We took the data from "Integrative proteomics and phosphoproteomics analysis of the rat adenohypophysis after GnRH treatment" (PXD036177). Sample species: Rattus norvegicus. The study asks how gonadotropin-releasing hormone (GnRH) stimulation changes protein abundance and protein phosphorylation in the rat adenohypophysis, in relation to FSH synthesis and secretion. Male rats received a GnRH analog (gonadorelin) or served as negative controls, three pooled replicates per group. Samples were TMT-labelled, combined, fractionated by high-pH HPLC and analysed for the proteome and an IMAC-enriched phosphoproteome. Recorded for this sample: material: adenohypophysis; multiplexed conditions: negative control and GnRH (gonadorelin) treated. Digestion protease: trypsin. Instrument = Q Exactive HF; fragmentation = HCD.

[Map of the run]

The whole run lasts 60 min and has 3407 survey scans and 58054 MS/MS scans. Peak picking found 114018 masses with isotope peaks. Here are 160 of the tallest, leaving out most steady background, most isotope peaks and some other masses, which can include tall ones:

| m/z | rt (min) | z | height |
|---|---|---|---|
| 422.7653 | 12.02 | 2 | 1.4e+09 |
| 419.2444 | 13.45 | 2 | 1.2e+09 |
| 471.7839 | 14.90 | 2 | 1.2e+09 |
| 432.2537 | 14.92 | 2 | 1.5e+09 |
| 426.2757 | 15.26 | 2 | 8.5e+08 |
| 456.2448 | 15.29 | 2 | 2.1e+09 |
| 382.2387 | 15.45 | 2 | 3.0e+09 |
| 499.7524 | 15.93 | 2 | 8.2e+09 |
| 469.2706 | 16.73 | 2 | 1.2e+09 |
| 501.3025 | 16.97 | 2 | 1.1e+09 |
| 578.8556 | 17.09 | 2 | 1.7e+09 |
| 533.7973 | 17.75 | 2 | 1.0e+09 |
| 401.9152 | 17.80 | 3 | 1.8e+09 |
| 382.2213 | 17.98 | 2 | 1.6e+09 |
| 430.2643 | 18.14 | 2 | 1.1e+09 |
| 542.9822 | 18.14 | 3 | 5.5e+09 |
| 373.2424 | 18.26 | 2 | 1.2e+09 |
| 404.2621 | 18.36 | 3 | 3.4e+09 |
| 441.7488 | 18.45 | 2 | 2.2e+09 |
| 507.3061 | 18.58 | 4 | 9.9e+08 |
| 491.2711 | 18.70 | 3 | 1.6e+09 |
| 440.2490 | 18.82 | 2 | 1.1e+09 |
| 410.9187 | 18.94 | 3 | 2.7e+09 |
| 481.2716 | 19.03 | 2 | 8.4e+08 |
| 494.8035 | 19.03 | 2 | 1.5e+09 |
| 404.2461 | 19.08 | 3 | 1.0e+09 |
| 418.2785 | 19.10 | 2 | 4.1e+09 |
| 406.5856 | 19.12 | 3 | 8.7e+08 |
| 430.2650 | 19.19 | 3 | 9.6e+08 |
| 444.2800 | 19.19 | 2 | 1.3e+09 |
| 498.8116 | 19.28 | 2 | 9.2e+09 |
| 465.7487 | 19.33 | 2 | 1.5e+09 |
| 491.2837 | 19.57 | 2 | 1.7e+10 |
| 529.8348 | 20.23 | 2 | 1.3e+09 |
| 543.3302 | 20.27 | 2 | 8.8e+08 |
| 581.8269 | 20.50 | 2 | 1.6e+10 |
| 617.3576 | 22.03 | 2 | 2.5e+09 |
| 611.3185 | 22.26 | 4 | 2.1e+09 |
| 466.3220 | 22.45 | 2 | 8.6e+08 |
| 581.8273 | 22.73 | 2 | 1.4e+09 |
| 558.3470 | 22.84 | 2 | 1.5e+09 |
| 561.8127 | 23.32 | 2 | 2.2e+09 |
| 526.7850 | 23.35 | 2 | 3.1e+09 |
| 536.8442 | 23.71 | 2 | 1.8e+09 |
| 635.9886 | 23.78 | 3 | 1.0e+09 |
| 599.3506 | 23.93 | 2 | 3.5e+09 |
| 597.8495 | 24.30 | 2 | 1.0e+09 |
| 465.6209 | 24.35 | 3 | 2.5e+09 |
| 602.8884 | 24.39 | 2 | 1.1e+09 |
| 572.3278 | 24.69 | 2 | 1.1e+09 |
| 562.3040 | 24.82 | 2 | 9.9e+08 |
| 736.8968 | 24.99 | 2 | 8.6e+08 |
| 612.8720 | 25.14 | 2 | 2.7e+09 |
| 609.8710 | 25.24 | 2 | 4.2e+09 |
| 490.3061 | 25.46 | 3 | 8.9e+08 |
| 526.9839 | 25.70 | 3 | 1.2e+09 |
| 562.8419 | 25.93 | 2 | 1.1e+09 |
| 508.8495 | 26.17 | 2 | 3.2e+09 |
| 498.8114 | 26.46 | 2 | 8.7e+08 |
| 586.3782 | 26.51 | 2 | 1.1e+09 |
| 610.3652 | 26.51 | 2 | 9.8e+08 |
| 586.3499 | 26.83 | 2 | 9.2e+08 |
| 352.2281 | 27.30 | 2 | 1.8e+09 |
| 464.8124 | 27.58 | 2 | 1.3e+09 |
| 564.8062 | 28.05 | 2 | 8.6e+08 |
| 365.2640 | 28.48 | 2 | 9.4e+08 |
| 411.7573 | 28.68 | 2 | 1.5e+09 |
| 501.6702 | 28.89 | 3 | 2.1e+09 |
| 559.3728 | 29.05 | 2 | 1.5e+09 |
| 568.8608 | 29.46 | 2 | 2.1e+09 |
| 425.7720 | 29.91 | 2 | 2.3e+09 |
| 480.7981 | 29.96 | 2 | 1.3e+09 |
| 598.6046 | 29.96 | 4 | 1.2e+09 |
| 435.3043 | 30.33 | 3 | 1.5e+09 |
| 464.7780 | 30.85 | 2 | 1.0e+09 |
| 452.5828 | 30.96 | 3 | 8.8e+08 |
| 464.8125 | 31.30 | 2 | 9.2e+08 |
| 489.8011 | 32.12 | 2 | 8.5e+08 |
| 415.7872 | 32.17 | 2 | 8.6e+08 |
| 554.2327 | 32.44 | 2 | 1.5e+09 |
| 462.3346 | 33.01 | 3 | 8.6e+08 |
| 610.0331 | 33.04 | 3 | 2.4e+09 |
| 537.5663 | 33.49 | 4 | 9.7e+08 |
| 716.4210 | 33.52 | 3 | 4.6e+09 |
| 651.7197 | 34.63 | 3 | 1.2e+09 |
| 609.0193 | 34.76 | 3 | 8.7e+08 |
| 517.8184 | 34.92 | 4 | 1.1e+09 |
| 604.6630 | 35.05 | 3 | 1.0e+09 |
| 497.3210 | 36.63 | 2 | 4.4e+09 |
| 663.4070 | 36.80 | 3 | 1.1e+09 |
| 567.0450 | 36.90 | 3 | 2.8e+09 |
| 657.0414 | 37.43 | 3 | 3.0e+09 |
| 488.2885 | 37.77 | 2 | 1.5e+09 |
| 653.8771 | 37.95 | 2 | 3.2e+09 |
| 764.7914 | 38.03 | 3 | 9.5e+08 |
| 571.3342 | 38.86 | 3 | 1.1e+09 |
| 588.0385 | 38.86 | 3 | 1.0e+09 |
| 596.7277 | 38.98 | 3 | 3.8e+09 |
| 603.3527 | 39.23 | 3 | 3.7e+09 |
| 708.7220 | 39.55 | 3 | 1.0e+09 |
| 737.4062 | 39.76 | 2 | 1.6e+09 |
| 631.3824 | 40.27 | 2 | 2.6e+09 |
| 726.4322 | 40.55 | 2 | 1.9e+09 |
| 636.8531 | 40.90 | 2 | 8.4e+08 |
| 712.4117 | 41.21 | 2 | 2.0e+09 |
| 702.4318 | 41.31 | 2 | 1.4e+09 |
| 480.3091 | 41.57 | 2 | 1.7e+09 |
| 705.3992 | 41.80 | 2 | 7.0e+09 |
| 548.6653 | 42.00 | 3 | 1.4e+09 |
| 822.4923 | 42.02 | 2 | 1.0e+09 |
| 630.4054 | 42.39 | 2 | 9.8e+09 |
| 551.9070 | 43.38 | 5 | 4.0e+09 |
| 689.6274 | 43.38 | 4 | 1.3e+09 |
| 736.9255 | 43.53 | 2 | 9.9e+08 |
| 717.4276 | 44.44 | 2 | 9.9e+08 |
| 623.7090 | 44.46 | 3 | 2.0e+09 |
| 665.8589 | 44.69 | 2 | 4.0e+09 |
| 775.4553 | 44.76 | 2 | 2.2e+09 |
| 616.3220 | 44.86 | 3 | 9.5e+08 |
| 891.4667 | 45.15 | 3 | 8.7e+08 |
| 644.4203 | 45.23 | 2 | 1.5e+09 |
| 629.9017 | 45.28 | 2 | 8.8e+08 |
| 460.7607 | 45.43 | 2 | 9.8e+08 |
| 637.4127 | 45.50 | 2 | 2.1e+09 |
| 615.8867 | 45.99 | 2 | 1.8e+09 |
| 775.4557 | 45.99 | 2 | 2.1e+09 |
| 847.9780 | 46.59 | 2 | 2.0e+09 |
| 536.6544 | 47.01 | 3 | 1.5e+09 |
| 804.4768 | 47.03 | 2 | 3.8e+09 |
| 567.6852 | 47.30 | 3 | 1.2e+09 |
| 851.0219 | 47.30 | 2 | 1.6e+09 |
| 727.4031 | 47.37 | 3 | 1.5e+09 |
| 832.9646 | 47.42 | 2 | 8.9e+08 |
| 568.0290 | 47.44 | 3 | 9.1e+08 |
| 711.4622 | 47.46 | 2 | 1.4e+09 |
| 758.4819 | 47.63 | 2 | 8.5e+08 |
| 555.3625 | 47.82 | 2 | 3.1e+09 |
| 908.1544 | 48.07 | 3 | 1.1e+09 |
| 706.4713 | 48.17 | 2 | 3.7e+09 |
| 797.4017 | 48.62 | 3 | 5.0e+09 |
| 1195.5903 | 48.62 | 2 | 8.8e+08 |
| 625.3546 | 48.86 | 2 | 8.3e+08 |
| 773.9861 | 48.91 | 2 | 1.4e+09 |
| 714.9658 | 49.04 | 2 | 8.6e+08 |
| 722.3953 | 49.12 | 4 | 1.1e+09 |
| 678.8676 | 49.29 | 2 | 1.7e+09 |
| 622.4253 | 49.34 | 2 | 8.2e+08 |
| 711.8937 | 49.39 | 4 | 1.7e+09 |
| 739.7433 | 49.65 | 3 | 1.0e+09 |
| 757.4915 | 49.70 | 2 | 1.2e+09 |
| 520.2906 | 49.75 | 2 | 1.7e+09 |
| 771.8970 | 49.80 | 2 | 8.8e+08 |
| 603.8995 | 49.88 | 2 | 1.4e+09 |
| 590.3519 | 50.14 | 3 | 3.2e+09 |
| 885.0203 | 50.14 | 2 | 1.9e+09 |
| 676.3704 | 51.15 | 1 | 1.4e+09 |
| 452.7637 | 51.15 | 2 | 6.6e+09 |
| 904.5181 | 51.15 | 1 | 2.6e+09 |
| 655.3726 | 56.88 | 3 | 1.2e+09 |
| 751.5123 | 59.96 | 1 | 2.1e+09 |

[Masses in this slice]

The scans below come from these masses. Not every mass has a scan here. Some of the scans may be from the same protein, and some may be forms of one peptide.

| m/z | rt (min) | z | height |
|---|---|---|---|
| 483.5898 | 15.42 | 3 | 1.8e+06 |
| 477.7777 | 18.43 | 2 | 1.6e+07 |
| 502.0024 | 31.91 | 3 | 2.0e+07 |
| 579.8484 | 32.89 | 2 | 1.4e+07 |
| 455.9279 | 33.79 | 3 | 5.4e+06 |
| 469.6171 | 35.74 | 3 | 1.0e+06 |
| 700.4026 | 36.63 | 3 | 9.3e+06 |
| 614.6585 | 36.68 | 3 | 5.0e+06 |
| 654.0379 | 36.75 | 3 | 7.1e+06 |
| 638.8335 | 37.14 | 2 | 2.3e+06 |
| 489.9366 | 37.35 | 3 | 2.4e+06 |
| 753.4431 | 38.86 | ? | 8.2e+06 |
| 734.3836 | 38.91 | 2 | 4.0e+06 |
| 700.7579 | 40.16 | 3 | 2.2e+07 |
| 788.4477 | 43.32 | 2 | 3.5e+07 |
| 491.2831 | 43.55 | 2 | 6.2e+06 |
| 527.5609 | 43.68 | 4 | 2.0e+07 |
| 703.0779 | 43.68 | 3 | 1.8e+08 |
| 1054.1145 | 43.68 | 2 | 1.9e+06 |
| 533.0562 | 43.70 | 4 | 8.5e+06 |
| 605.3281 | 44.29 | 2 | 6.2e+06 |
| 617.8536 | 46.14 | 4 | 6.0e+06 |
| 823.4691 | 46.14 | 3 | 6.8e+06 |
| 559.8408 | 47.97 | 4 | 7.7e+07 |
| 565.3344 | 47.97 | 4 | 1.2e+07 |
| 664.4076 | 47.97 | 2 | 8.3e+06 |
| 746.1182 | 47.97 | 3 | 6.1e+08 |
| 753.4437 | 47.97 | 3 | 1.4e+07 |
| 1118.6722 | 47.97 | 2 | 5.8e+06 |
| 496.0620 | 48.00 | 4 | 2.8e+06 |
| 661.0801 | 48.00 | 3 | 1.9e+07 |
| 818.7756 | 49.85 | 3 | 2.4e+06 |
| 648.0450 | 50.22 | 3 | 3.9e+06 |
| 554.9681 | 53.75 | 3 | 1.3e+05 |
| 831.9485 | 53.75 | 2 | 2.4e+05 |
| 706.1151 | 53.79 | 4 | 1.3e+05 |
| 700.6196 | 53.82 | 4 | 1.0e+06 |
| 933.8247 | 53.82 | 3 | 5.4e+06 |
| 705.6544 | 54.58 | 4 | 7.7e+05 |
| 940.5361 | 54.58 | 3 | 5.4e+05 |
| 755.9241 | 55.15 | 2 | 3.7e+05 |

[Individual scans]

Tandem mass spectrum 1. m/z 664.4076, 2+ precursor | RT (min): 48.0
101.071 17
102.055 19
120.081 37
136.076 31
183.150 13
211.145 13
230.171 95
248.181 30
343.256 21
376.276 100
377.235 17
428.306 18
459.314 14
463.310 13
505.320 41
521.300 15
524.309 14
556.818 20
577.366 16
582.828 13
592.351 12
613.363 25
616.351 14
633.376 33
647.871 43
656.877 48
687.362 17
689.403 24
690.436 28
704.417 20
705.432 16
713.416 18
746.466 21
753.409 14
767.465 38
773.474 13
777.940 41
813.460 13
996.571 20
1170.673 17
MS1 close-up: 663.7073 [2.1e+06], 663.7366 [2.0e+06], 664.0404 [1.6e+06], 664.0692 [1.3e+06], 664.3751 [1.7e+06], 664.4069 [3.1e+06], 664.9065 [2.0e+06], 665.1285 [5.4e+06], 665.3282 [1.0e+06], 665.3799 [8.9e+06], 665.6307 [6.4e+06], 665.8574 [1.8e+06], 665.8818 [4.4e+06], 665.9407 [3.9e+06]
Peak annotations:
- 102.055: immonium E
- 120.081: immonium F
- 230.171: intact tag
- 376.276: y1
- 377.235: b1
- 505.320: y2
- 524.309: b2
- 592.351: y3
- 705.432: y4
Putative IDs:
1) (tmt)-FFVLSEK(tmt), 99%

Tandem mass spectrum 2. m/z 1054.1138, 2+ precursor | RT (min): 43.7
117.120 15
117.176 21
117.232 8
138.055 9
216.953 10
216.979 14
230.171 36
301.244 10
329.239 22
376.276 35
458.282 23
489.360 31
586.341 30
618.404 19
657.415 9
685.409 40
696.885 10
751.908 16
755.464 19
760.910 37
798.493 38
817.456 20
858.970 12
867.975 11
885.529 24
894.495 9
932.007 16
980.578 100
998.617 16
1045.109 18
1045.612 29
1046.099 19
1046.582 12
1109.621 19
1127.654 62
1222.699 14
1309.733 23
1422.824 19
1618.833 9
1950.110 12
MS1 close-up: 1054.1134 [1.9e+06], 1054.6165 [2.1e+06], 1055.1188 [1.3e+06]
Peak annotations:
- 230.171: intact tag
- 301.244: a1
- 329.239: b1
- 376.276: y1
- 458.282: b2
- 489.360: y2
- 586.341: b3
- 618.404: y3
- 657.415: a4
- 685.409: b4
- 755.464: y4
- 798.493: b5
- 885.529: b6
- 980.578: y6
- 998.617: b7
- 1045.109: p-H2O^2
- 1045.612: p-NH3^2
- 1109.621: y7
- 1127.654: b8
- 1222.699: y8
- 1309.733: y9
- 1422.824: y10
Putative IDs:
1) (tmt)-VEQVLSLEPQHELK(tmt), 99%

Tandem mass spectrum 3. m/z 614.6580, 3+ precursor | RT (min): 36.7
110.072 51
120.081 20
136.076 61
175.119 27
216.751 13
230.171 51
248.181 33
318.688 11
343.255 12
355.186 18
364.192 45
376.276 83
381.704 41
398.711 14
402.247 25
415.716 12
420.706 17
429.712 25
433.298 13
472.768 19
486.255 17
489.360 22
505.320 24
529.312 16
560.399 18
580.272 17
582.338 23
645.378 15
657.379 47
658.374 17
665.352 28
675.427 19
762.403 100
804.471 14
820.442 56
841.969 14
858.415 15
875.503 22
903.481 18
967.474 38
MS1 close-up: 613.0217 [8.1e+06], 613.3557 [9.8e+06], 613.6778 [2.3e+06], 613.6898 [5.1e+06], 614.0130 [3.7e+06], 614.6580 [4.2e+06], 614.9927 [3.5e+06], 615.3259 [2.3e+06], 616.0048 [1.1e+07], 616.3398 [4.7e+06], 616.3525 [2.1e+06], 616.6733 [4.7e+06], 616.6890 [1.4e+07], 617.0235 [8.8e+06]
Peak annotations:
- 136.076: immonium Y
- 230.171: intact tag
- 343.255: b1
- 376.276: y1
- 381.704: y4^2
- 505.320: y2
- 657.379: b4
- 665.352: y3
- 762.403: y4
- 820.442: b5
- 903.481: b6-CH4SO
- 967.474: b6
Putative IDs:
1) (tmt)-IQGEYM(ox)IPC(cam)EK(tmt), 99%

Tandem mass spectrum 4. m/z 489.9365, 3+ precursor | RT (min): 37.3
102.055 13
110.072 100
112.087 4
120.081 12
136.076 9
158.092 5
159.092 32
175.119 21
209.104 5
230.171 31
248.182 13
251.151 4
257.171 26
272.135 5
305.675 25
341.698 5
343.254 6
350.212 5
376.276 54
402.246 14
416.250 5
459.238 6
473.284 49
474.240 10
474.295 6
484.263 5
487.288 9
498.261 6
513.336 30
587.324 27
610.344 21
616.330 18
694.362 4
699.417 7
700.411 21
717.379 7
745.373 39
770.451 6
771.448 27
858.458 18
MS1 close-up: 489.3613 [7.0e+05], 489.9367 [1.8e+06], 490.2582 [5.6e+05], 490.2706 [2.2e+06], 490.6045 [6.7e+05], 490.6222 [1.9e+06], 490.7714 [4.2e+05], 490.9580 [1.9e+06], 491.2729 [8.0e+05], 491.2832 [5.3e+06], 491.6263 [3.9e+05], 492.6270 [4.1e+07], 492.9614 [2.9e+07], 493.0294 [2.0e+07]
Peak annotations:
- 102.055: immonium E
- 110.072: immonium H
- 112.087: immonium R-NH3
- 158.092: y1-NH3
- 159.092: immonium W
- 175.119: y1
- 209.104: internal HA
- 230.171: intact tag
- 251.151: internal LH
- 272.135: y2-NH3
- 305.675: y5^2
- 402.246: y3
- 416.250: b1
- 473.284: y4
- 484.263: p-NH3^3
- 487.288: b2
- 498.261: b6^2
- 610.344: y5
- 616.330: b3
- 717.379: a4
- 745.373: b4
- 858.458: b5
Putative IDs:
1) (tmt)-WAEELHALNR, 99%
Probably co-isolated: (tmt)-DEIIAWHK(tmt), 3+, precursor 490.62. Ions: y1 376.276, b2 474.240, y2 513.336, b3 587.324, y3 699.417, b4 700.411, y4 770.451, b5 771.448

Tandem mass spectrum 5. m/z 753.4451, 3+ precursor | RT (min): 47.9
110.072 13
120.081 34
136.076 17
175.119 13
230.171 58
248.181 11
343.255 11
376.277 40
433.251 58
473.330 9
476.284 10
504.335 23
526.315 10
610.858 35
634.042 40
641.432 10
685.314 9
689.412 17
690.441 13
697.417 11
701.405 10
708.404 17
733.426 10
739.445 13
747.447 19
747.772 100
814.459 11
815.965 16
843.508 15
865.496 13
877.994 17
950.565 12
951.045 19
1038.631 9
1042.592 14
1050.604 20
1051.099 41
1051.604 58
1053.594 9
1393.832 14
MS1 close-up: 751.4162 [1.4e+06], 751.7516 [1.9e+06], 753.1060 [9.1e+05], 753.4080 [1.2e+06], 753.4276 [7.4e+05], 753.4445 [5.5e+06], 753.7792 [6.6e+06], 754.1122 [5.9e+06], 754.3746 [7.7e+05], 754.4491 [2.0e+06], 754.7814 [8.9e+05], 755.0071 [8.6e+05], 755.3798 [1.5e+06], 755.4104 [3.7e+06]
Peak annotations:
- 230.171: intact tag
- 376.277: y1
- 433.251: y5^2
- 504.335: y2
- 610.858: y8^2
- 634.042: y14^3
- 697.417: b10^2
- 747.447: p-H2O^3
- 747.772: p-NH3^3
- 815.965: y12^2
- 865.496: y5
- 877.994: b13^2
- 950.565: y14^2
- 1393.832: b10
Putative IDs:
1) (tmt)-EIRPALELLEPIEQK(tmt) + a sodium ion in place of a proton (+21.982 Da) (site open), 40%
2) another sequence or form, 60%

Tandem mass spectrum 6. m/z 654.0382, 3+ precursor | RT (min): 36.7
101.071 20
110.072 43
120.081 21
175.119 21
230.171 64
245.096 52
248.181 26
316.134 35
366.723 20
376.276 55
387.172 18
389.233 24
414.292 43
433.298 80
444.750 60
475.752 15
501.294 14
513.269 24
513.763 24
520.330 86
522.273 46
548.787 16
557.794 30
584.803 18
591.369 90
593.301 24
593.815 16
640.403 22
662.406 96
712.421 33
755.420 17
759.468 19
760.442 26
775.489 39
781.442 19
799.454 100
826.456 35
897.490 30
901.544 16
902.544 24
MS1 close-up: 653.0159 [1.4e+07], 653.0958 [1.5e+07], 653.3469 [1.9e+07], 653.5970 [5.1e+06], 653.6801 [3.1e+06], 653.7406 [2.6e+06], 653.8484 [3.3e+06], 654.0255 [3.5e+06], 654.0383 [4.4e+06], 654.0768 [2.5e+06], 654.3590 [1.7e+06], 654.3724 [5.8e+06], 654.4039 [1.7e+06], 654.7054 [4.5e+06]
Peak annotations:
- 230.171: intact tag
- 245.096: internal PM(ox)
- 316.134: internal PM(ox)A
- 376.276: y1
- 387.172: internal PM(ox)AA
- 414.292: b2
- 433.298: y2
- 520.330: y3
- 591.369: y4
- 662.406: y5
- 712.421: b5
- 775.489: y6
- 781.442: b6-H2O
- 799.454: b6
Putative IDs:
1) (tmt)-ALPSNSPM(ox)AALAASGK(tmt), 99%

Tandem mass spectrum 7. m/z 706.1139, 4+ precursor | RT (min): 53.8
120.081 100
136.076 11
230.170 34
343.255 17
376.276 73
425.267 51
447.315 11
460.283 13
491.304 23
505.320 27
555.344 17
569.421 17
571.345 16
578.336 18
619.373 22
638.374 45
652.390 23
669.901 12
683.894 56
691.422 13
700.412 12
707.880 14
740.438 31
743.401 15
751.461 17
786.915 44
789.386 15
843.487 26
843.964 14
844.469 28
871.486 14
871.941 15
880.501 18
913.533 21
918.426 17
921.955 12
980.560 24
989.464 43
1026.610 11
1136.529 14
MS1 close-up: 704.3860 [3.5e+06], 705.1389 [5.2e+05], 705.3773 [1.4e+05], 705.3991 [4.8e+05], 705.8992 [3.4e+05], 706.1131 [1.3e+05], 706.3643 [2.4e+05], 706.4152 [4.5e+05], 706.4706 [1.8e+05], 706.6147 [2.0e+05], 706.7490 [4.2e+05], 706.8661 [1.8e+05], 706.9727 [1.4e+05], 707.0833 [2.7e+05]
Peak annotations: none made
Putative IDs: no confident match

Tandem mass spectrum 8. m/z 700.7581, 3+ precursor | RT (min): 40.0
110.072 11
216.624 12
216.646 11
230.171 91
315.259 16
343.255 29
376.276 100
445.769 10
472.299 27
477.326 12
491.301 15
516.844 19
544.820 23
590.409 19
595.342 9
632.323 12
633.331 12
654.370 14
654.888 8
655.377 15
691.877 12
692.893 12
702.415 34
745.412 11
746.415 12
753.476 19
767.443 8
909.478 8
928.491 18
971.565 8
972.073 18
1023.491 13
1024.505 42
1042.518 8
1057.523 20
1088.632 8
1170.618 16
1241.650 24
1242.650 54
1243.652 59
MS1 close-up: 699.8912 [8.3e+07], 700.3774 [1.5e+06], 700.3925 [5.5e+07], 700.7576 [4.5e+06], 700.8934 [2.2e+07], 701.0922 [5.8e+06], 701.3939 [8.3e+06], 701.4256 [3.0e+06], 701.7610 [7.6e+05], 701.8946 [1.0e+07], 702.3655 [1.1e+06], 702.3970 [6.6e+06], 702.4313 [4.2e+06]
Peak annotations:
- 230.171: intact tag
- 376.276: y1
- 516.844: y5^2
Putative IDs:
1) (tmt)-PLTSPLDDAEVK(tmt)K(tmt), 50%
2) another sequence or form, 50%

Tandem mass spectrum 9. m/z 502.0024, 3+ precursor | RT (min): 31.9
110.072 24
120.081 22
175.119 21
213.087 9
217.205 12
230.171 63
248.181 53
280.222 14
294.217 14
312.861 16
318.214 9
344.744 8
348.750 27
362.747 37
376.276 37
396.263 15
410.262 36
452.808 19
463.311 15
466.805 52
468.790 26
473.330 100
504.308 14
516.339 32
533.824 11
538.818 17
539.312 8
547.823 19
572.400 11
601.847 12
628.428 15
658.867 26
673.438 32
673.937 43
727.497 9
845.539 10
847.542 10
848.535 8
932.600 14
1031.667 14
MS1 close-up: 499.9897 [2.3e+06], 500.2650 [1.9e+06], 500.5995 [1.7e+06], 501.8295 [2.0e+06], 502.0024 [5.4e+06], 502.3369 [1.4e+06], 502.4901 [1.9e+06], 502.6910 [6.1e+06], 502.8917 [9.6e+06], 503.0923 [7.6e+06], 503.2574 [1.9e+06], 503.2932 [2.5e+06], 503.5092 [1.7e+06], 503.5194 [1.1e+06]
Peak annotations:
- 230.171: intact tag
- 294.217: b1^2
- 344.744: b2^2
- 376.276: y1
- 410.262: b3^2
- 466.805: b4^2
- 473.330: y2
- 516.339: b5^2
- 572.400: y3
- 932.600: b4
- 1031.667: b5
Putative IDs:
1) (tmt)-K(tmt)TMLVPK(tmt), 99%

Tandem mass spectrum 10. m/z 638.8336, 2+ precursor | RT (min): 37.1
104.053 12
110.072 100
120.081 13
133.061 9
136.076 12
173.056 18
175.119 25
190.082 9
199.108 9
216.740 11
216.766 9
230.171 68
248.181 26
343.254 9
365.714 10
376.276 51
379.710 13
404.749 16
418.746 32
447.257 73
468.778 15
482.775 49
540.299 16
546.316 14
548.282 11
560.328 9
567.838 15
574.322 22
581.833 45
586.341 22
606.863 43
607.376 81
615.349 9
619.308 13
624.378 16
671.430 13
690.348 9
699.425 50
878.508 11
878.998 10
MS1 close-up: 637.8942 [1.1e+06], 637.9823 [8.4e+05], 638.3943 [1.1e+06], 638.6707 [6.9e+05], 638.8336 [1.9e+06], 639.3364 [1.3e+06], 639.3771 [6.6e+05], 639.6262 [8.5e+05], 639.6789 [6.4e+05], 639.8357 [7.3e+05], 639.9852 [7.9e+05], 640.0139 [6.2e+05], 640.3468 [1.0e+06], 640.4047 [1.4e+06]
Peak annotations:
- 104.053: immonium M
- 110.072: immonium H
- 136.076: immonium Y
- 230.171: intact tag
- 343.254: b1
- 418.746: b5^2
- 447.257: b6^2
- 482.775: b7^2
- 586.341: b3
- 671.430: a4
- 699.425: b4
Putative IDs:
1) (tmt)-LENLHGAMY, 95%

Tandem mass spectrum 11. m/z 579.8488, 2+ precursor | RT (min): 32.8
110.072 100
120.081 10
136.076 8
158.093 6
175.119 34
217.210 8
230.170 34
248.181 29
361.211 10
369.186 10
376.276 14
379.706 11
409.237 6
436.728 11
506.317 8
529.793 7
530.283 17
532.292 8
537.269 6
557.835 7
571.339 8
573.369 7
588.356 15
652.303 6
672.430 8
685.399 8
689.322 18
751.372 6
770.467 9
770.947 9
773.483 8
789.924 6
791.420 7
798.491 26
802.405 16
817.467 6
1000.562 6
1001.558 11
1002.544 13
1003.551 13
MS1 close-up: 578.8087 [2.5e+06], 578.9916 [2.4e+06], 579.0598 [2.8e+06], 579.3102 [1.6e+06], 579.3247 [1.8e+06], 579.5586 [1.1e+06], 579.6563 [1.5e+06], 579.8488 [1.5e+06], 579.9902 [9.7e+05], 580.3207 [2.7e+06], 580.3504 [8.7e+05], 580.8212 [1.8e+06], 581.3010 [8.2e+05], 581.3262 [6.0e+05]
Peak annotations:
- 158.093: y1-NH3
- 175.119: y1
- 230.170: intact tag
- 361.211: b1
- 369.186: y3-NH3
- 571.339: p-NH3^2
- 573.369: b3
- 672.430: b4
- 685.399: y6
- 773.483: b5
- 798.491: y7
Putative IDs:
1) (tmt)-MIVVTPNR, 99%

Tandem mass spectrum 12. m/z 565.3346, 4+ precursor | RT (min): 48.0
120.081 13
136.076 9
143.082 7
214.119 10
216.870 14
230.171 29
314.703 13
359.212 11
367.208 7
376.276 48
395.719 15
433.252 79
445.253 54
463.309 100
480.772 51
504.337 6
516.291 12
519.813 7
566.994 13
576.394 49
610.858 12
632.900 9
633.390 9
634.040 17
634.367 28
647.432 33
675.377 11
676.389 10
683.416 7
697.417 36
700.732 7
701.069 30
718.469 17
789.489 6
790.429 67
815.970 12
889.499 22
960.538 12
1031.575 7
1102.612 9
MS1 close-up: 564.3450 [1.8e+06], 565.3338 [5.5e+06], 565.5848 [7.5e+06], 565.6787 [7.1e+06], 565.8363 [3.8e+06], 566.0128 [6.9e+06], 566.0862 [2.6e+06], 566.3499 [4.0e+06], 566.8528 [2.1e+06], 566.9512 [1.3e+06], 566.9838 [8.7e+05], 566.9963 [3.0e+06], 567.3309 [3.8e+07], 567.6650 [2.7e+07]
Peak annotations:
- 230.171: intact tag
- 314.703: b3^2
- 359.212: b1
- 376.276: y1
- 433.252: y5^2
- 504.337: y2
- 519.813: b7^2
- 610.858: y8^2
- 632.900: b9^2
- 634.040: y14^3
- 675.377: y9^2
- 697.417: b10^2
- 815.970: y12^2
Putative IDs:
1) (tmt)-EIRPALELLEPIEQK(tmt) with a sodium ion in place of a proton (+21.982 Da); the site is not settled, 90%

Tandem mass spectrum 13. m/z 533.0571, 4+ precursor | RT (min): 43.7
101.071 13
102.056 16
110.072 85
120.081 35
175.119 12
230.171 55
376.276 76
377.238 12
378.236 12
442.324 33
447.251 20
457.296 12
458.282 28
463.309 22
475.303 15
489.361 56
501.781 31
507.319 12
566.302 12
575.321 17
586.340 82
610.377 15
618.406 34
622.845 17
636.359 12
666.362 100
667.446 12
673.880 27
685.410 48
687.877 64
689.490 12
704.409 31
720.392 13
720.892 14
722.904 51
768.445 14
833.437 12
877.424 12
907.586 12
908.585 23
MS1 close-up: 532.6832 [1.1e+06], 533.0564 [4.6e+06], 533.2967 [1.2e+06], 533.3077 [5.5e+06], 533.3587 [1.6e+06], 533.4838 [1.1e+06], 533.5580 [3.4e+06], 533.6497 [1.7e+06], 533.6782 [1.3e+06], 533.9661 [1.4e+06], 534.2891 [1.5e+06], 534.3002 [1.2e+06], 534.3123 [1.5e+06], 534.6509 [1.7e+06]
Relative to scan 2, this peptide measures about 21.99 Da heavier. The peaks in common include scan 2's b2, b3, b4, y1, y2 and y3.
Peak annotations:
- 101.071: immonium Q
- 102.056: immonium E
- 110.072: immonium H
- 230.171: intact tag
- 376.276: y1
- 378.236: y4^2
- 458.282: b2
- 489.361: y2
- 566.302: y7^2
- 586.340: b3
- 618.406: y3
- 622.845: y8^2
- 666.362: y9^2
- 685.410: b4
- 722.904: y10^2
Putative IDs:
1) (tmt)-VEQVLSLEPQHELK(tmt), carrying a sodium ion in place of a proton (+21.982 Da) at an undetermined site, 90%

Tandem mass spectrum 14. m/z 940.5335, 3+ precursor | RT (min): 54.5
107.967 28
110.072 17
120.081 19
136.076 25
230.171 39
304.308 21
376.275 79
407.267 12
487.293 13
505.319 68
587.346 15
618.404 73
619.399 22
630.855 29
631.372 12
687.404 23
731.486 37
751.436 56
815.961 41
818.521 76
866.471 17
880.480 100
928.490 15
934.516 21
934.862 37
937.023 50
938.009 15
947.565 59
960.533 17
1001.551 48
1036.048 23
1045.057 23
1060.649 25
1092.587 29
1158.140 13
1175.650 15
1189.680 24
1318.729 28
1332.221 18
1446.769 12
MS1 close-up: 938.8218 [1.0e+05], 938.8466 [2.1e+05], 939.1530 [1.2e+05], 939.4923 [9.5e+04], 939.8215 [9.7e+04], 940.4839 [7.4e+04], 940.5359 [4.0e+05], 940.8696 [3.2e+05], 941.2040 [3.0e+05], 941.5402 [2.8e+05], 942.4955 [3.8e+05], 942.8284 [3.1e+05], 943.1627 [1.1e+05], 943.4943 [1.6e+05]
Peak annotations:
- 230.171: intact tag
- 376.275: y1
- 487.293: b4^2
- 505.319: y2
- 587.346: b6^2
- 618.404: y3
- 630.855: b7^2
- 687.404: b8^2
- 731.486: y4
- 751.436: b9^2
- 815.961: b10^2
- 818.521: y5
- 880.480: b11^2
- 934.516: p-H2O^3
- 934.862: p-NH3^3
- 937.023: b12^2
- 947.565: y6
- 1001.551: b13^2
- 1036.048: b14-H2O^2
- 1045.057: b14^2
- 1060.649: y7
- 1092.587: b15-H2O^2
- 1158.140: b16^2
- 1189.680: y8
- 1318.729: y9
- 1446.769: y10
Putative IDs:
1) (tmt)-EK(tmt)EQLSSLQEELESLLEK(tmt), 98%

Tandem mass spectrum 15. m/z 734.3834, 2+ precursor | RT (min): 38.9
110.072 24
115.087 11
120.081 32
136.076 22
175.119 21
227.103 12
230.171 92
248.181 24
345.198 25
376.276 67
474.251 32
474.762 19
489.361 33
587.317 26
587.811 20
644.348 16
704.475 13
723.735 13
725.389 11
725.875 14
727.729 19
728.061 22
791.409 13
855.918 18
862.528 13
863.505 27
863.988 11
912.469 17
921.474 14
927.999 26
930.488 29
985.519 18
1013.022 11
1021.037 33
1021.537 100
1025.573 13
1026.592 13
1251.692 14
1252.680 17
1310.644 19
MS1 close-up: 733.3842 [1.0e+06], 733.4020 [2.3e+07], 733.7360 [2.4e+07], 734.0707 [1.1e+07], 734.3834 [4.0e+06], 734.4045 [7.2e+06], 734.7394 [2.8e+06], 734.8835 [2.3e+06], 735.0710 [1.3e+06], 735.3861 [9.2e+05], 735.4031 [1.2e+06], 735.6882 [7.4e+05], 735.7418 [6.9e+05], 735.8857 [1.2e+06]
Peak annotations:
- 120.081: immonium F
- 175.119: y1
- 230.171: intact tag
- 725.389: p-H2O^2
- 725.875: p-NH3^2
- 1021.537: b7
Putative IDs:
1) (tmt)-NSWFGISGSQR, 60%
2) another sequence or form, 40%

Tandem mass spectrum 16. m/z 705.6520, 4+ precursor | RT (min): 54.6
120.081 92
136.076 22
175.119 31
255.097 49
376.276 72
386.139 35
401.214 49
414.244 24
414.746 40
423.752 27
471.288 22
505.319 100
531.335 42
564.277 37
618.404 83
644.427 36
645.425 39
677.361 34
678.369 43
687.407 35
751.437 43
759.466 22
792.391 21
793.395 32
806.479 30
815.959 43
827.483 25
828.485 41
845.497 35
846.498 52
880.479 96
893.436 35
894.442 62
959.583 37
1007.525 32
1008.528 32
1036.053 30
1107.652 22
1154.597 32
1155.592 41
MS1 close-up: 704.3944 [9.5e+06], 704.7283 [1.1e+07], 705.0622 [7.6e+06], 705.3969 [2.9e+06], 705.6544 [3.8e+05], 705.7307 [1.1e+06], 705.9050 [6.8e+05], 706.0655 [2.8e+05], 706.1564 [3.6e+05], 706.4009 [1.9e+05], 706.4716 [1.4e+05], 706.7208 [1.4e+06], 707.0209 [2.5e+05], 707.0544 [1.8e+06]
Same neutral mass as scan 14, at another charge and at about the same time. The peaks in common include scan 14's b8^2, b9^2, b10^2, b11^2, y1, y2 and y3.
Peak annotations:
- 376.276: y1
- 414.746: b3-NH3^2
- 505.319: y2
- 618.404: y3
- 687.407: b8^2
- 751.437: b9^2
- 815.959: b10^2
- 828.485: b3-NH3
- 880.479: b11^2
- 1036.053: b14-H2O^2
Putative IDs:
1) (tmt)-EK(tmt)EQLSSLQEELESLLEK(tmt), 90%
Probably co-isolated: (tmt)-STLINSLFLTDLYPER, 3+, precursor 704.39. Ions: y1 175.119, y3 401.214, b3 531.335, y4 564.277, y5 677.361, y6 792.391, b6 845.497, y7 893.436

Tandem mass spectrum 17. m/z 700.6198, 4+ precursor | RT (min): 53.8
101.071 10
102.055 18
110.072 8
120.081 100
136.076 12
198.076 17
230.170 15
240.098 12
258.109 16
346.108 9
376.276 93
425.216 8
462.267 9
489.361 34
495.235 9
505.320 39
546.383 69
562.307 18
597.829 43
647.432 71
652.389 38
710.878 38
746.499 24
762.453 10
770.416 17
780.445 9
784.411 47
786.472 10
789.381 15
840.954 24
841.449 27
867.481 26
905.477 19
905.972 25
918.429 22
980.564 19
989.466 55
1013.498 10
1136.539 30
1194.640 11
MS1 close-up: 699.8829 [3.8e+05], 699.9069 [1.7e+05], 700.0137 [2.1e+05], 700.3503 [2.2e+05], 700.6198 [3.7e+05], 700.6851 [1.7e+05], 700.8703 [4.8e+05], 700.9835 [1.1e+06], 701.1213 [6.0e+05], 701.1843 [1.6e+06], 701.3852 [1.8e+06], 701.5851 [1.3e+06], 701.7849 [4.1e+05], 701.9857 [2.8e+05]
Peak annotations:
- 101.071: immonium Q
- 102.055: immonium E
- 120.081: immonium F
- 230.170: intact tag
- 376.276: y1
- 505.320: y2
- 652.389: y3
- 780.445: y4
- 789.381: b5
- 867.481: y5
- 918.429: b6
- 980.564: y6
- 989.466: b7
- 1136.539: b8
Putative IDs:
1) (tmt)-LTDDDEAFLSANAGAVLSQFEK(tmt), 90%
Probably co-isolated: (tmt)-QFAPIHAEAPEFIEM(ox)SVEQEILVTGIK(tmt), 5+, precursor 700.98. Ions: y2 489.361, y3 546.383, y4 647.432, y5 746.499, b5 786.472

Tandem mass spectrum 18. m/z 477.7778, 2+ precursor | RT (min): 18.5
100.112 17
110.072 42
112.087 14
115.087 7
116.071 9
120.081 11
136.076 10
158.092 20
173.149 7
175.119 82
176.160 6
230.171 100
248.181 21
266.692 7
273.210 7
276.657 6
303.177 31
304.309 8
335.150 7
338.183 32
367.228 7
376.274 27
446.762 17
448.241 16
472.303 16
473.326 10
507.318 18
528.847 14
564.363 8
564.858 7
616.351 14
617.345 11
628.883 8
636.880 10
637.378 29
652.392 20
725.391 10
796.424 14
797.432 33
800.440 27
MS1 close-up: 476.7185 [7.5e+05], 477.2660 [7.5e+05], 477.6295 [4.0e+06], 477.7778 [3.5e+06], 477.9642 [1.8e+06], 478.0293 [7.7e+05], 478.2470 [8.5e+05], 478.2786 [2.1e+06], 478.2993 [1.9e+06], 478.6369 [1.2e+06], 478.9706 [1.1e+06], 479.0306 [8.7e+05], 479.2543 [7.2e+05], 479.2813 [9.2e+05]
Peak annotations: none made
Putative IDs: no confident match

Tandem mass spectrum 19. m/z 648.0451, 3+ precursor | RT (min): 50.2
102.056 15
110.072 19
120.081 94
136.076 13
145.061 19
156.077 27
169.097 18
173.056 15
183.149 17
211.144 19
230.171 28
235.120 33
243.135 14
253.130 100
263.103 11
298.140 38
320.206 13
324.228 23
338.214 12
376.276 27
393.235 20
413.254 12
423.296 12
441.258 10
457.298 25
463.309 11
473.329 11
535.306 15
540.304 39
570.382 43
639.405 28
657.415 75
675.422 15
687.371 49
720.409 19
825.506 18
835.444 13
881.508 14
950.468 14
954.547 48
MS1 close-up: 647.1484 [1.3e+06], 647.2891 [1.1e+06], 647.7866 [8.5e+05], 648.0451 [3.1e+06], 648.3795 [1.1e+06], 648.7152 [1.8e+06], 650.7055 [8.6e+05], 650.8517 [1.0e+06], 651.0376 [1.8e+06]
Peak annotations:
- 102.056: immonium E
- 110.072: immonium H
- 156.077: y1
- 230.171: intact tag
- 235.120: y2-H2O
- 253.130: y2
- 298.140: internal PAE
- 324.228: internal PIL
- 338.214: y6^2
- 423.296: internal PILV
- 457.298: b3
- 570.382: b4
- 639.405: b5-H2O
- 657.415: b5
- 675.422: y6
- 825.506: b7
- 954.547: b8
Putative IDs:
1) (tmt)-GAVISPAELEAPILVPH, 99%

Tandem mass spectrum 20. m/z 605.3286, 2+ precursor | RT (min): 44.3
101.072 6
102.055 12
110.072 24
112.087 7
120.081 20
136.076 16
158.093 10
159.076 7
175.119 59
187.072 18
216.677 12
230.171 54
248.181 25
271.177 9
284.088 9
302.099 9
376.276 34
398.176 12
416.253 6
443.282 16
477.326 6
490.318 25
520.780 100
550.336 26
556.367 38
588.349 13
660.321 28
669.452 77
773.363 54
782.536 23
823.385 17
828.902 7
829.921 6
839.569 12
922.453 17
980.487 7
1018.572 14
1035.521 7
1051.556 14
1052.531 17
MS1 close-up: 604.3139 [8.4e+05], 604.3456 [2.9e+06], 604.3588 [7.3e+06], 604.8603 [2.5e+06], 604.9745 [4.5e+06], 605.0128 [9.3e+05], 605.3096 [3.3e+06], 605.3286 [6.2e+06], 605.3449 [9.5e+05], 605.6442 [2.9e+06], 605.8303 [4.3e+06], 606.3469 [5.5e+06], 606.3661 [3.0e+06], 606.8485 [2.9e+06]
Peak annotations:
- 102.055: immonium E
- 112.087: immonium R-NH3
- 136.076: immonium Y
- 158.093: y1-NH3
- 175.119: y1
- 230.171: intact tag
- 271.177: y2-NH3
- 416.253: b1
- 550.336: y4
- 660.321: b3
- 823.385: b4
- 922.453: b5
Putative IDs:
1) (tmt)-WEDYVLR, 99%

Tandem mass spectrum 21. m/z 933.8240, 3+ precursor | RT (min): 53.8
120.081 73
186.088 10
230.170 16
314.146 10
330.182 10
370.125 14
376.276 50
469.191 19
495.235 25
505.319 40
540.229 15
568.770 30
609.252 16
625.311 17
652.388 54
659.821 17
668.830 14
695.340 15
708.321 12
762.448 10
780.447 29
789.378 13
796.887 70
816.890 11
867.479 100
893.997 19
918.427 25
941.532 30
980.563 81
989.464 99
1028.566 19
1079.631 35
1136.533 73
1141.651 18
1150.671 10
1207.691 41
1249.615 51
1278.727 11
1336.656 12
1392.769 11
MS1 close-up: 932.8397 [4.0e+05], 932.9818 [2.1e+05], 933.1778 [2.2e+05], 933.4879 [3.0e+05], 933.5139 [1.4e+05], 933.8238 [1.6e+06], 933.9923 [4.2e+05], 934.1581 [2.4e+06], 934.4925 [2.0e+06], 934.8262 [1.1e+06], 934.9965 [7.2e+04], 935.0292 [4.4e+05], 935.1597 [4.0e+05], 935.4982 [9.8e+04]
Same neutral mass as scan 17, at another charge and at about the same time. Shared peaks include scan 17's b7, b8, y1, y2, y3, y4, y5 and y6.
Peak annotations:
- 120.081: immonium F
- 186.088: internal AN
- 230.170: intact tag
- 314.146: internal ANAG
- 376.276: y1
- 505.319: y2
- 652.388: y3
- 780.447: y4
- 789.378: b5
- 867.479: y5
- 918.427: b6
- 980.563: y6
- 989.464: b7
- 1079.631: y7
- 1136.533: b8
- 1150.671: y8
- 1207.691: y9
- 1249.615: b9
- 1278.727: y10
- 1336.656: b10
- 1392.769: y11
Putative IDs:
1) (tmt)-LTDDDEAFLSANAGAVLSQFEK(tmt), 99%

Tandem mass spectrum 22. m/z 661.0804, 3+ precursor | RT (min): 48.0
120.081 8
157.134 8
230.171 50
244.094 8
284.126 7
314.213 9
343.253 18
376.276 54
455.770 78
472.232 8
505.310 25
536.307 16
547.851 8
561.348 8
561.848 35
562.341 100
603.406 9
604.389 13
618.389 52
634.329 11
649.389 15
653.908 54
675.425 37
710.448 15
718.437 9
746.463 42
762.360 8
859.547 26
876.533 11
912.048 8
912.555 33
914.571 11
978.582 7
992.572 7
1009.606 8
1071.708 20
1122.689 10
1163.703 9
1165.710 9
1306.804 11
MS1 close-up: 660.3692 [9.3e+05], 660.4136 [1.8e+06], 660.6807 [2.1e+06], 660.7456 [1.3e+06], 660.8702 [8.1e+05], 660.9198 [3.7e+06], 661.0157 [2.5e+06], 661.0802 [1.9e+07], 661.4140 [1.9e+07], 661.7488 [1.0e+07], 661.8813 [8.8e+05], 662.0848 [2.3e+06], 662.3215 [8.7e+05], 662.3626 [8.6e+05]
Peak annotations:
- 230.171: intact tag
- 284.126: internal PAD
- 314.213: b4^2
- 376.276: y1
- 455.770: b7^2
- 561.848: b9^2
- 562.341: y3
- 618.389: b10^2
- 653.908: b11^2
- 675.425: y4
- 710.448: b12^2
- 746.463: y5
- 859.547: y6
- 992.572: b8-NH3
- 1009.606: b8
- 1071.708: y8
- 1122.689: b9
- 1306.804: b11
Putative IDs:
1) (tmt)-AGLRPADVILAIGEK(tmt), 99%

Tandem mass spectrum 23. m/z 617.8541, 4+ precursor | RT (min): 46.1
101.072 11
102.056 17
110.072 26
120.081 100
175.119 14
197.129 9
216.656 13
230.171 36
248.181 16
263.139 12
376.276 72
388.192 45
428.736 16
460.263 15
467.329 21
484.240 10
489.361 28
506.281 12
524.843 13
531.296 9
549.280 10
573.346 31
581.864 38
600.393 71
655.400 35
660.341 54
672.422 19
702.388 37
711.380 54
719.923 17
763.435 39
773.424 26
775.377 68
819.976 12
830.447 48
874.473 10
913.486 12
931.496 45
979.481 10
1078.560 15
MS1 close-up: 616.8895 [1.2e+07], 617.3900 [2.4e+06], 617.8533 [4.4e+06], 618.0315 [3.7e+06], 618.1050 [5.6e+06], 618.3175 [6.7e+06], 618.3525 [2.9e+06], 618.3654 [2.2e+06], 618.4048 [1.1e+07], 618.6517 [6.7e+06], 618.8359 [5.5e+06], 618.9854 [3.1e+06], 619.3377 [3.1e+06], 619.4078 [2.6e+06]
Peak annotations:
- 101.072: immonium Q
- 102.056: immonium E
- 120.081: immonium F
- 230.171: intact tag
- 376.276: y1
- 460.263: b2
- 467.329: y4^2
- 524.843: y5^2
- 573.346: b3
- 581.864: y6^2
- 655.400: y7^2
- 702.388: b4
- 719.923: y8^2
- 763.435: y9^2
- 819.976: y10^2
- 830.447: b5
Putative IDs:
1) (tmt)-ETLEQLSEFNDSLK(tmt)K(tmt), 98%

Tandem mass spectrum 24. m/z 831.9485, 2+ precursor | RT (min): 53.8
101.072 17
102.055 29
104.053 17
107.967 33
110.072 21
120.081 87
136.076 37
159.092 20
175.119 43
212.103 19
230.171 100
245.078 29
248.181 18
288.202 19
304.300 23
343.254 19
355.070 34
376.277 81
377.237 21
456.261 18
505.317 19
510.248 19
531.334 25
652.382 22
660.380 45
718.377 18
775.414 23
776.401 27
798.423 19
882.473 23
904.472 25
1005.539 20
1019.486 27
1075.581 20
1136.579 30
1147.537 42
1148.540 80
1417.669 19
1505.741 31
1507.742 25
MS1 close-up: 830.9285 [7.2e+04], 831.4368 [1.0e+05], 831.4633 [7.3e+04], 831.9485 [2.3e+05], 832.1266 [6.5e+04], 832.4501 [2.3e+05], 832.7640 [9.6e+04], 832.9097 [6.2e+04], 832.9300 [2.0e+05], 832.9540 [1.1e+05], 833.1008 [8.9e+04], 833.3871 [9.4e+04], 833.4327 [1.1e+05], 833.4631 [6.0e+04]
Peak annotations:
- 101.072: immonium Q
- 102.055: immonium E
- 120.081: immonium F
- 136.076: immonium Y
- 175.119: y1
- 230.171: intact tag
- 377.237: b1
- 1075.581: b6
Putative IDs:
1) (tmt)-FFYQFLLGNER, 90%

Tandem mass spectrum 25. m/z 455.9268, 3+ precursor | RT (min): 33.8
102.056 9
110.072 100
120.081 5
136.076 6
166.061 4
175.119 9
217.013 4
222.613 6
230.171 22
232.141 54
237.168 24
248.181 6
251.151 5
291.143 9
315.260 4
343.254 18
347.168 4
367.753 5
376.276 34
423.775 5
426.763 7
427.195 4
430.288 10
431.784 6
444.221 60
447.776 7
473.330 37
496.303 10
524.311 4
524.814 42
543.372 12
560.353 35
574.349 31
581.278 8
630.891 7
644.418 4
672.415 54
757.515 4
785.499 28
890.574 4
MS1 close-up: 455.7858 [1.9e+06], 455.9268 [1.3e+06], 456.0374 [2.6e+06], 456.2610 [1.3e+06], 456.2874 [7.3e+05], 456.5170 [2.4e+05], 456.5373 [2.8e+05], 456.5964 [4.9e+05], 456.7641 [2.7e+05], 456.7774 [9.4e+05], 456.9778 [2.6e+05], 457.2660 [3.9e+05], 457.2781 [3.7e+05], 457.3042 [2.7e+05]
Peak annotations:
- 102.056: immonium E
- 110.072: immonium H
- 175.119: y1
- 222.613: y4^2
- 230.171: intact tag
- 232.141: y2
- 251.151: internal LH
- 291.143: y5^2
- 315.260: a1
- 343.254: b1
- 347.168: y3
- 427.195: y4-NH3
- 430.288: b2
- 444.221: y4
- 543.372: b3
- 581.278: y5
- 644.418: a4
- 672.415: b4
- 785.499: b5
Putative IDs:
1) (tmt)-LSIELHPDGR, 99%

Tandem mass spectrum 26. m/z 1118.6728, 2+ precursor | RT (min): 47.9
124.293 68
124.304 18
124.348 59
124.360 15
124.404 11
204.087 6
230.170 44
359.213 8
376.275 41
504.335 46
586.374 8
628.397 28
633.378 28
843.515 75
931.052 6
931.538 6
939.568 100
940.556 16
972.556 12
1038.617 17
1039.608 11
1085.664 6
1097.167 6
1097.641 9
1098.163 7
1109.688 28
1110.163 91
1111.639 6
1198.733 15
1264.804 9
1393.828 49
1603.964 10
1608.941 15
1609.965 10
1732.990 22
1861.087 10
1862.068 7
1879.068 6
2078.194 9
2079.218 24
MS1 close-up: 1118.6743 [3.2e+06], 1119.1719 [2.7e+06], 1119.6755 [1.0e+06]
Against scan 12, this peptide measures about 21.98 Da lighter. Shared peaks include scan 12's b1, y1 and y2.
Peak annotations:
- 230.170: intact tag
- 359.213: b1
- 376.275: y1
- 504.335: y2
- 628.397: b3
- 633.378: y3
- 843.515: y5
- 939.568: y14^2
- 972.556: y6
- 1038.617: b7
- 1110.163: p-NH3^2
- 1198.733: y8
- 1393.828: b10
- 1603.964: b12
- 1608.941: y12
- 1732.990: b13
Putative IDs:
1) (tmt)-EIRPALELLEPIEQK(tmt), 99%

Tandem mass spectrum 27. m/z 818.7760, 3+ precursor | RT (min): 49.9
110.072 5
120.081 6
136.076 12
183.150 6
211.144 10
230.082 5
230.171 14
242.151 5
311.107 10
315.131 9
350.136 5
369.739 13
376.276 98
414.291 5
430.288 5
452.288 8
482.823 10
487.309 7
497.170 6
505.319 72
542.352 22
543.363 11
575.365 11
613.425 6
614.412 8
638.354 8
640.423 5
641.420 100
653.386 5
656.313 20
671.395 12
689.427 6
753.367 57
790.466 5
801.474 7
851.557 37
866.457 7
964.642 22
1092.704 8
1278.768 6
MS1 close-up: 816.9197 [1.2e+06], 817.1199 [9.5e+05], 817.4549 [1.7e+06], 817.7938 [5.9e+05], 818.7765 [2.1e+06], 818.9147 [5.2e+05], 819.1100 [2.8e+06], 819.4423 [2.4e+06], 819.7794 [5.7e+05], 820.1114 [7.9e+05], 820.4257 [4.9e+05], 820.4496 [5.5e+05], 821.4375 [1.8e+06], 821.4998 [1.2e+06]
Peak annotations:
- 136.076: immonium Y
- 183.150: internal PL-CO
- 211.144: internal PL
- 230.171: intact tag
- 242.151: internal IQ
- 311.107: internal YM(ox)
- 315.131: internal QGE
- 350.136: internal GEY
- 376.276: y1
- 414.291: b2
- 452.288: internal PLIQ
- 487.309: y2-H2O
- 497.170: internal GEYM(ox)
- 505.319: y2
- 542.352: b4
- 613.425: a5
- 638.354: internal PLIQGE
- 641.420: b5
- 656.313: y3
- 753.367: y4
- 851.557: b7
- 866.457: y5
- 964.642: b8
- 1092.704: b9
- 1278.768: b11
Putative IDs:
1) (tmt)-AIGAVPLIQGEYM(ox)IPC(triox)EK(tmt), 90%

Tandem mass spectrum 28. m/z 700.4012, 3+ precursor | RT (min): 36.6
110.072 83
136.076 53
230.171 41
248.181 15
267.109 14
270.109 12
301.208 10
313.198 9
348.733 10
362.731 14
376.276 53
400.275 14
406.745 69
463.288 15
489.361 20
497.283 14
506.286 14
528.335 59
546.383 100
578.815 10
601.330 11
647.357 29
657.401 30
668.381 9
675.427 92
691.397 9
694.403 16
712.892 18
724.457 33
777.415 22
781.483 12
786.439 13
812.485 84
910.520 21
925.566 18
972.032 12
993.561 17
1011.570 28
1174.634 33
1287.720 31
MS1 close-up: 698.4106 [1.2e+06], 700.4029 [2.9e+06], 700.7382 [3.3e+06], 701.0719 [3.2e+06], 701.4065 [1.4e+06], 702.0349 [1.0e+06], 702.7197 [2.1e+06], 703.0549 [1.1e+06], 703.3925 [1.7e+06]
Peak annotations:
- 110.072: immonium H
- 136.076: immonium Y
- 230.171: intact tag
- 267.109: internal HE
- 301.208: b1
- 376.276: y1
- 400.275: b2
- 406.745: y5^2
- 463.288: y6^2
- 489.361: y2
- 528.335: b3
- 546.383: y3
- 675.427: y4
- 694.403: p-H2O^3
- 712.892: b11^2
- 724.457: b5
- 777.415: b12^2
- 781.483: b6
- 786.439: y12^2
- 812.485: y5
- 910.520: b7
- 925.566: y6
- 993.561: b8-H2O
- 1011.570: b8
- 1174.634: b9
- 1287.720: b10
Putative IDs:
1) (tmt)-AVQPVGETYIHEGLK(tmt), 99%

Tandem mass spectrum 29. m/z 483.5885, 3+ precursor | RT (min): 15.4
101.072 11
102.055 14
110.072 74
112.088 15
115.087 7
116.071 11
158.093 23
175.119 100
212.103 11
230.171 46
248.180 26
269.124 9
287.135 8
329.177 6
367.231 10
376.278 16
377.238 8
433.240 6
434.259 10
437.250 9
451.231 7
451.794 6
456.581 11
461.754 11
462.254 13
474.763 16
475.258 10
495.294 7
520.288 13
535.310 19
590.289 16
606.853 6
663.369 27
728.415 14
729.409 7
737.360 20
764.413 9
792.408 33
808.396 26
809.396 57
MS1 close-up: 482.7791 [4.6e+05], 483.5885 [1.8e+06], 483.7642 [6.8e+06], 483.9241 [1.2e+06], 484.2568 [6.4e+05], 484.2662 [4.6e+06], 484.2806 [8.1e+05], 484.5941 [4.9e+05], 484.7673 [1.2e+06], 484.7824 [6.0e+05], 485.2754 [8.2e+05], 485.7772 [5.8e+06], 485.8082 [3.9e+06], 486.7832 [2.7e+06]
Peak annotations:
- 102.055: immonium E
- 110.072: immonium H
- 112.088: immonium R-NH3
- 158.093: y1-NH3
- 175.119: y1
- 230.171: intact tag
- 433.240: b6^2
- 437.250: y3
- 462.254: p-CH4SO^3
- 520.288: y4-CH4SO
- 728.415: b5
Putative IDs:
1) (tmt)-VVEGNHM(ox)VYR, 90%

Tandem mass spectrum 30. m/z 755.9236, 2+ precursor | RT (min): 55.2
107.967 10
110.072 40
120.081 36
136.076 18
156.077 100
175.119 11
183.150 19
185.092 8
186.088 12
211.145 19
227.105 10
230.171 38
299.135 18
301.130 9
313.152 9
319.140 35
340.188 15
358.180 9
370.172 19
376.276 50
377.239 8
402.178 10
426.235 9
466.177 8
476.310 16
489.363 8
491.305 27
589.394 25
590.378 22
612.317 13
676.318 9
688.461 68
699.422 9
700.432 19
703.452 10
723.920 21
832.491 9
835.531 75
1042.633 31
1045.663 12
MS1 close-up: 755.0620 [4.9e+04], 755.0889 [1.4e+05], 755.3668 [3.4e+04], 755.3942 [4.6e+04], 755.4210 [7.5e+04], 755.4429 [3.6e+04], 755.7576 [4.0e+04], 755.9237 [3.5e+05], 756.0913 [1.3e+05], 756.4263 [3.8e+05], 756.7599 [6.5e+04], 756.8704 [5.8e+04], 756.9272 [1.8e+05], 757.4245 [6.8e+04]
Peak annotations:
- 110.072: immonium H
- 120.081: immonium F
- 136.076: immonium Y
- 156.077: y1
- 183.150: internal PL-CO
- 211.145: internal PL
- 230.171: intact tag
- 301.130: y2-H2O
- 319.140: y2
- 358.180: internal PLM(ox)
- 377.239: b1
- 402.178: y3-CH4SO
- 466.177: y3
- 476.310: b2
- 589.394: b3
- 612.317: y5-CH4SO
- 676.318: y5
- 688.461: b4
- 723.920: p-CH4SO^2
- 835.531: b5
- 1045.663: b7
Putative IDs:
1) (tmt)-FVLVFPLM(ox)YH, 99%

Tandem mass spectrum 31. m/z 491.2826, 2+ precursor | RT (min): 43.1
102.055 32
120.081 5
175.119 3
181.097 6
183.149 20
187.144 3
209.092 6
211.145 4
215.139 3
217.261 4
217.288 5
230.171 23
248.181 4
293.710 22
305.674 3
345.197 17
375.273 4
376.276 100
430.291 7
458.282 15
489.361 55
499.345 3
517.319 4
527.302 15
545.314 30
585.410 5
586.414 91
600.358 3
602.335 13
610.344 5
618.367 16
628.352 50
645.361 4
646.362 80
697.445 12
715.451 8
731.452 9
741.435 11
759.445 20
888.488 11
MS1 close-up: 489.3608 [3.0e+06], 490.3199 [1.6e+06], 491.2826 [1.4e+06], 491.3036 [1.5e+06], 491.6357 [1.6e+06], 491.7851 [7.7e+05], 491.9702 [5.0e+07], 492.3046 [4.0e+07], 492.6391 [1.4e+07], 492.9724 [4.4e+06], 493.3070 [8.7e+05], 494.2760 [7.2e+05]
Peak annotations: none made
Putative IDs: no confident match
Some peaks fit a peptide that may have been co-isolated: (tmt)-DLSTIEPLK(tmt), 3+, precursor 491.97. Ions: y1 376.276, b2 458.282, y2 489.361, b3 545.314, y3 586.414, b4 646.362, y4 715.451, b5 759.445, b6 888.488

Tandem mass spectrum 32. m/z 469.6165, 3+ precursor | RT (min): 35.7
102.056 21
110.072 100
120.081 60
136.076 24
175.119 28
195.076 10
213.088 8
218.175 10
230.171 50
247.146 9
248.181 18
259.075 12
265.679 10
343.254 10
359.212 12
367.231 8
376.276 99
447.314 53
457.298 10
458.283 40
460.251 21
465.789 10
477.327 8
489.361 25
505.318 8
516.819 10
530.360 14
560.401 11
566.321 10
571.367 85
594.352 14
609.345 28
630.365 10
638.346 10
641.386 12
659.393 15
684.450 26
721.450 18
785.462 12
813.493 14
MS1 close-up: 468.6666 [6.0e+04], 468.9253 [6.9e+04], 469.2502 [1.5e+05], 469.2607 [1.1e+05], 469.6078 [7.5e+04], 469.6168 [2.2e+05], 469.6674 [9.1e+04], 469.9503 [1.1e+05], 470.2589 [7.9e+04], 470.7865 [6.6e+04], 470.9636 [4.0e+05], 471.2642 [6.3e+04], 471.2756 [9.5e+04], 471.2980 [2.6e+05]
Peak annotations:
- 102.056: immonium E
- 230.171: intact tag
- 359.212: b1
- 376.276: y1
- 447.314: y2
- 458.283: b2
- 571.367: b3
- 594.352: y3
- 659.393: y4-CH4SO
- 684.450: b4
- 813.493: b5
Putative IDs:
1) (tmt)-EVLIEM(ox)AK(tmt), 99%

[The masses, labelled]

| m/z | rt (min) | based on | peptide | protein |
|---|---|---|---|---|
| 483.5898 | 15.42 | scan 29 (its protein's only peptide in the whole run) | (tmt)-VVEGNHM(ox)VYR | Cyth2 (rests on one peptide) |
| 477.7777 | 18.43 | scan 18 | not assigned | - |
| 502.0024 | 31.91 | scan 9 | (tmt)-K(tmt)TMLVPK(tmt) | Cga |
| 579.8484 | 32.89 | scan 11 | (tmt)-MIVVTPNR | Mios |
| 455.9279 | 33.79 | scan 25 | (tmt)-LSIELHPDGR | Taf7 |
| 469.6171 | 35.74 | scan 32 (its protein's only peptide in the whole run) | (tmt)-EVLIEM(ox)AK(tmt) | Mtap (rests on one peptide) |
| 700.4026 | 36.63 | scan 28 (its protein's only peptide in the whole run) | (tmt)-AVQPVGETYIHEGLK(tmt) | Antxr2 (rests on one peptide) |
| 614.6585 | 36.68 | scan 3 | (tmt)-IQGEYM(ox)IPC(cam)EK(tmt) | Ctsd |
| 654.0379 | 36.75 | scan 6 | (tmt)-ALPSNSPM(ox)AALAASGK(tmt) | Vapb |
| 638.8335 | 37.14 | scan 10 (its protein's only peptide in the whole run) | (tmt)-LENLHGAMY | Rnf181 (rests on one peptide) |
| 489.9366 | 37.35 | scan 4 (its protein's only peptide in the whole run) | (tmt)-WAEELHALNR | Prmt9 (rests on one peptide) |
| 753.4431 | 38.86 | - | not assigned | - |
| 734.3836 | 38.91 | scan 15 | (tmt)-NSWFGISGSQR (uncertain) | Htra2, if the peptide is right |
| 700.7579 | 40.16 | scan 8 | (tmt)-PLTSPLDDAEVK(tmt)K(tmt) (uncertain) | Vapb, if the peptide is right |
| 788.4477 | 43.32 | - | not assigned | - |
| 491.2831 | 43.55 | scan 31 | not assigned | - |
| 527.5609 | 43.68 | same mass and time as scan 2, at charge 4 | (tmt)-VEQVLSLEPQHELK(tmt) | Vapb |
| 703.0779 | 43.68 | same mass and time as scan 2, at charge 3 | (tmt)-VEQVLSLEPQHELK(tmt) | Vapb |
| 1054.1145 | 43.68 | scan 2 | (tmt)-VEQVLSLEPQHELK(tmt) | Vapb |
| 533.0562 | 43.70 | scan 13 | (tmt)-VEQVLSLEPQHELK(tmt) and a sodium ion in place of a proton (+21.982 Da), position not fixed by the fragments | Vapb |
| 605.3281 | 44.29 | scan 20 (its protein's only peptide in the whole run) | (tmt)-WEDYVLR | Marchf5 (rests on one peptide) |
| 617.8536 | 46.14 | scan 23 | (tmt)-ETLEQLSEFNDSLK(tmt)K(tmt) | Lzic |
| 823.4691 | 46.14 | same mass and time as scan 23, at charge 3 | (tmt)-ETLEQLSEFNDSLK(tmt)K(tmt) | Lzic |
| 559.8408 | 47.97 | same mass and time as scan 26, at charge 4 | (tmt)-EIRPALELLEPIEQK(tmt) | Gdi2 |
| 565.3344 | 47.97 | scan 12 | (tmt)-EIRPALELLEPIEQK(tmt), carrying a sodium ion in place of a proton (+21.982 Da) at an undetermined site | Gdi2 |
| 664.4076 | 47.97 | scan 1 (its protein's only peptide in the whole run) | (tmt)-FFVLSEK(tmt) | C9orf72 (rests on one peptide) |
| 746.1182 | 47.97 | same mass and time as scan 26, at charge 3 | (tmt)-EIRPALELLEPIEQK(tmt) | Gdi2 |
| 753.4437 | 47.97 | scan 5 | (tmt)-EIRPALELLEPIEQK(tmt) with a sodium ion in place of a proton (+21.982 Da) (unlocalised) (only a guess) | Gdi2, if the peptide is right |
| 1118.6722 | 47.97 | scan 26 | (tmt)-EIRPALELLEPIEQK(tmt) | Gdi2 |
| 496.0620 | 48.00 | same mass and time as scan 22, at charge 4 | (tmt)-AGLRPADVILAIGEK(tmt) | Htra2 |
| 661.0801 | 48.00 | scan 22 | (tmt)-AGLRPADVILAIGEK(tmt) | Htra2 |
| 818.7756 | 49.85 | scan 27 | (tmt)-AIGAVPLIQGEYM(ox)IPC(triox)EK(tmt) | Ctsd |
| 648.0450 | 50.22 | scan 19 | (tmt)-GAVISPAELEAPILVPH | Vps52 |
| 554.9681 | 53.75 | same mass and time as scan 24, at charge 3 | (tmt)-FFYQFLLGNER | Vps52 |
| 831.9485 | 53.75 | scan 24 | (tmt)-FFYQFLLGNER | Vps52 |
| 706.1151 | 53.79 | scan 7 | not assigned | - |
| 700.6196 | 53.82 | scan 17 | (tmt)-LTDDDEAFLSANAGAVLSQFEK(tmt) | Lzic |
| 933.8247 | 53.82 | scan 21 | (tmt)-LTDDDEAFLSANAGAVLSQFEK(tmt) | Lzic |
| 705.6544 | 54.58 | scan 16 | (tmt)-EK(tmt)EQLSSLQEELESLLEK(tmt) | Taf7 |
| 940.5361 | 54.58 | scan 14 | (tmt)-EK(tmt)EQLSSLQEELESLLEK(tmt) | Taf7 |
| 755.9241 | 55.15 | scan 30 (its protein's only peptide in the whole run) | (tmt)-FVLVFPLM(ox)YH | Sdhc (rests on one peptide) |

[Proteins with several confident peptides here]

- Scans 2, 6 and 13: 2 peptides of Vesicle-associated membrane protein-associated protein B (Vapb, Q9Z269). These scans cover residues 4-17 and 201-216 of its 243 residues. Scan 8 may belong here too.
- Scans 3 and 27: 2 peptides of Cathepsin D (Ctsd, P24268). These scans cover residues 309-326 of its 407 residues.
- Scans 14, 16 and 25: 2 peptides of Transcription initiation factor TFIID subunit 7 (Taf7, A0A8I6ABH9). These scans cover residues 43-52 and 324-341 of its 341 residues.
- Scans 17, 21 and 23: 2 peptides of Protein LZIC (Lzic, Q5PQN7). These scans cover residues 48-62 and 145-166 of its 190 residues.
- Scans 19 and 24: 2 peptides of Vacuolar protein sorting-associated protein 52 homolog (Vps52, O55166). These scans cover residues 268-278 and 351-367 of its 723 residues.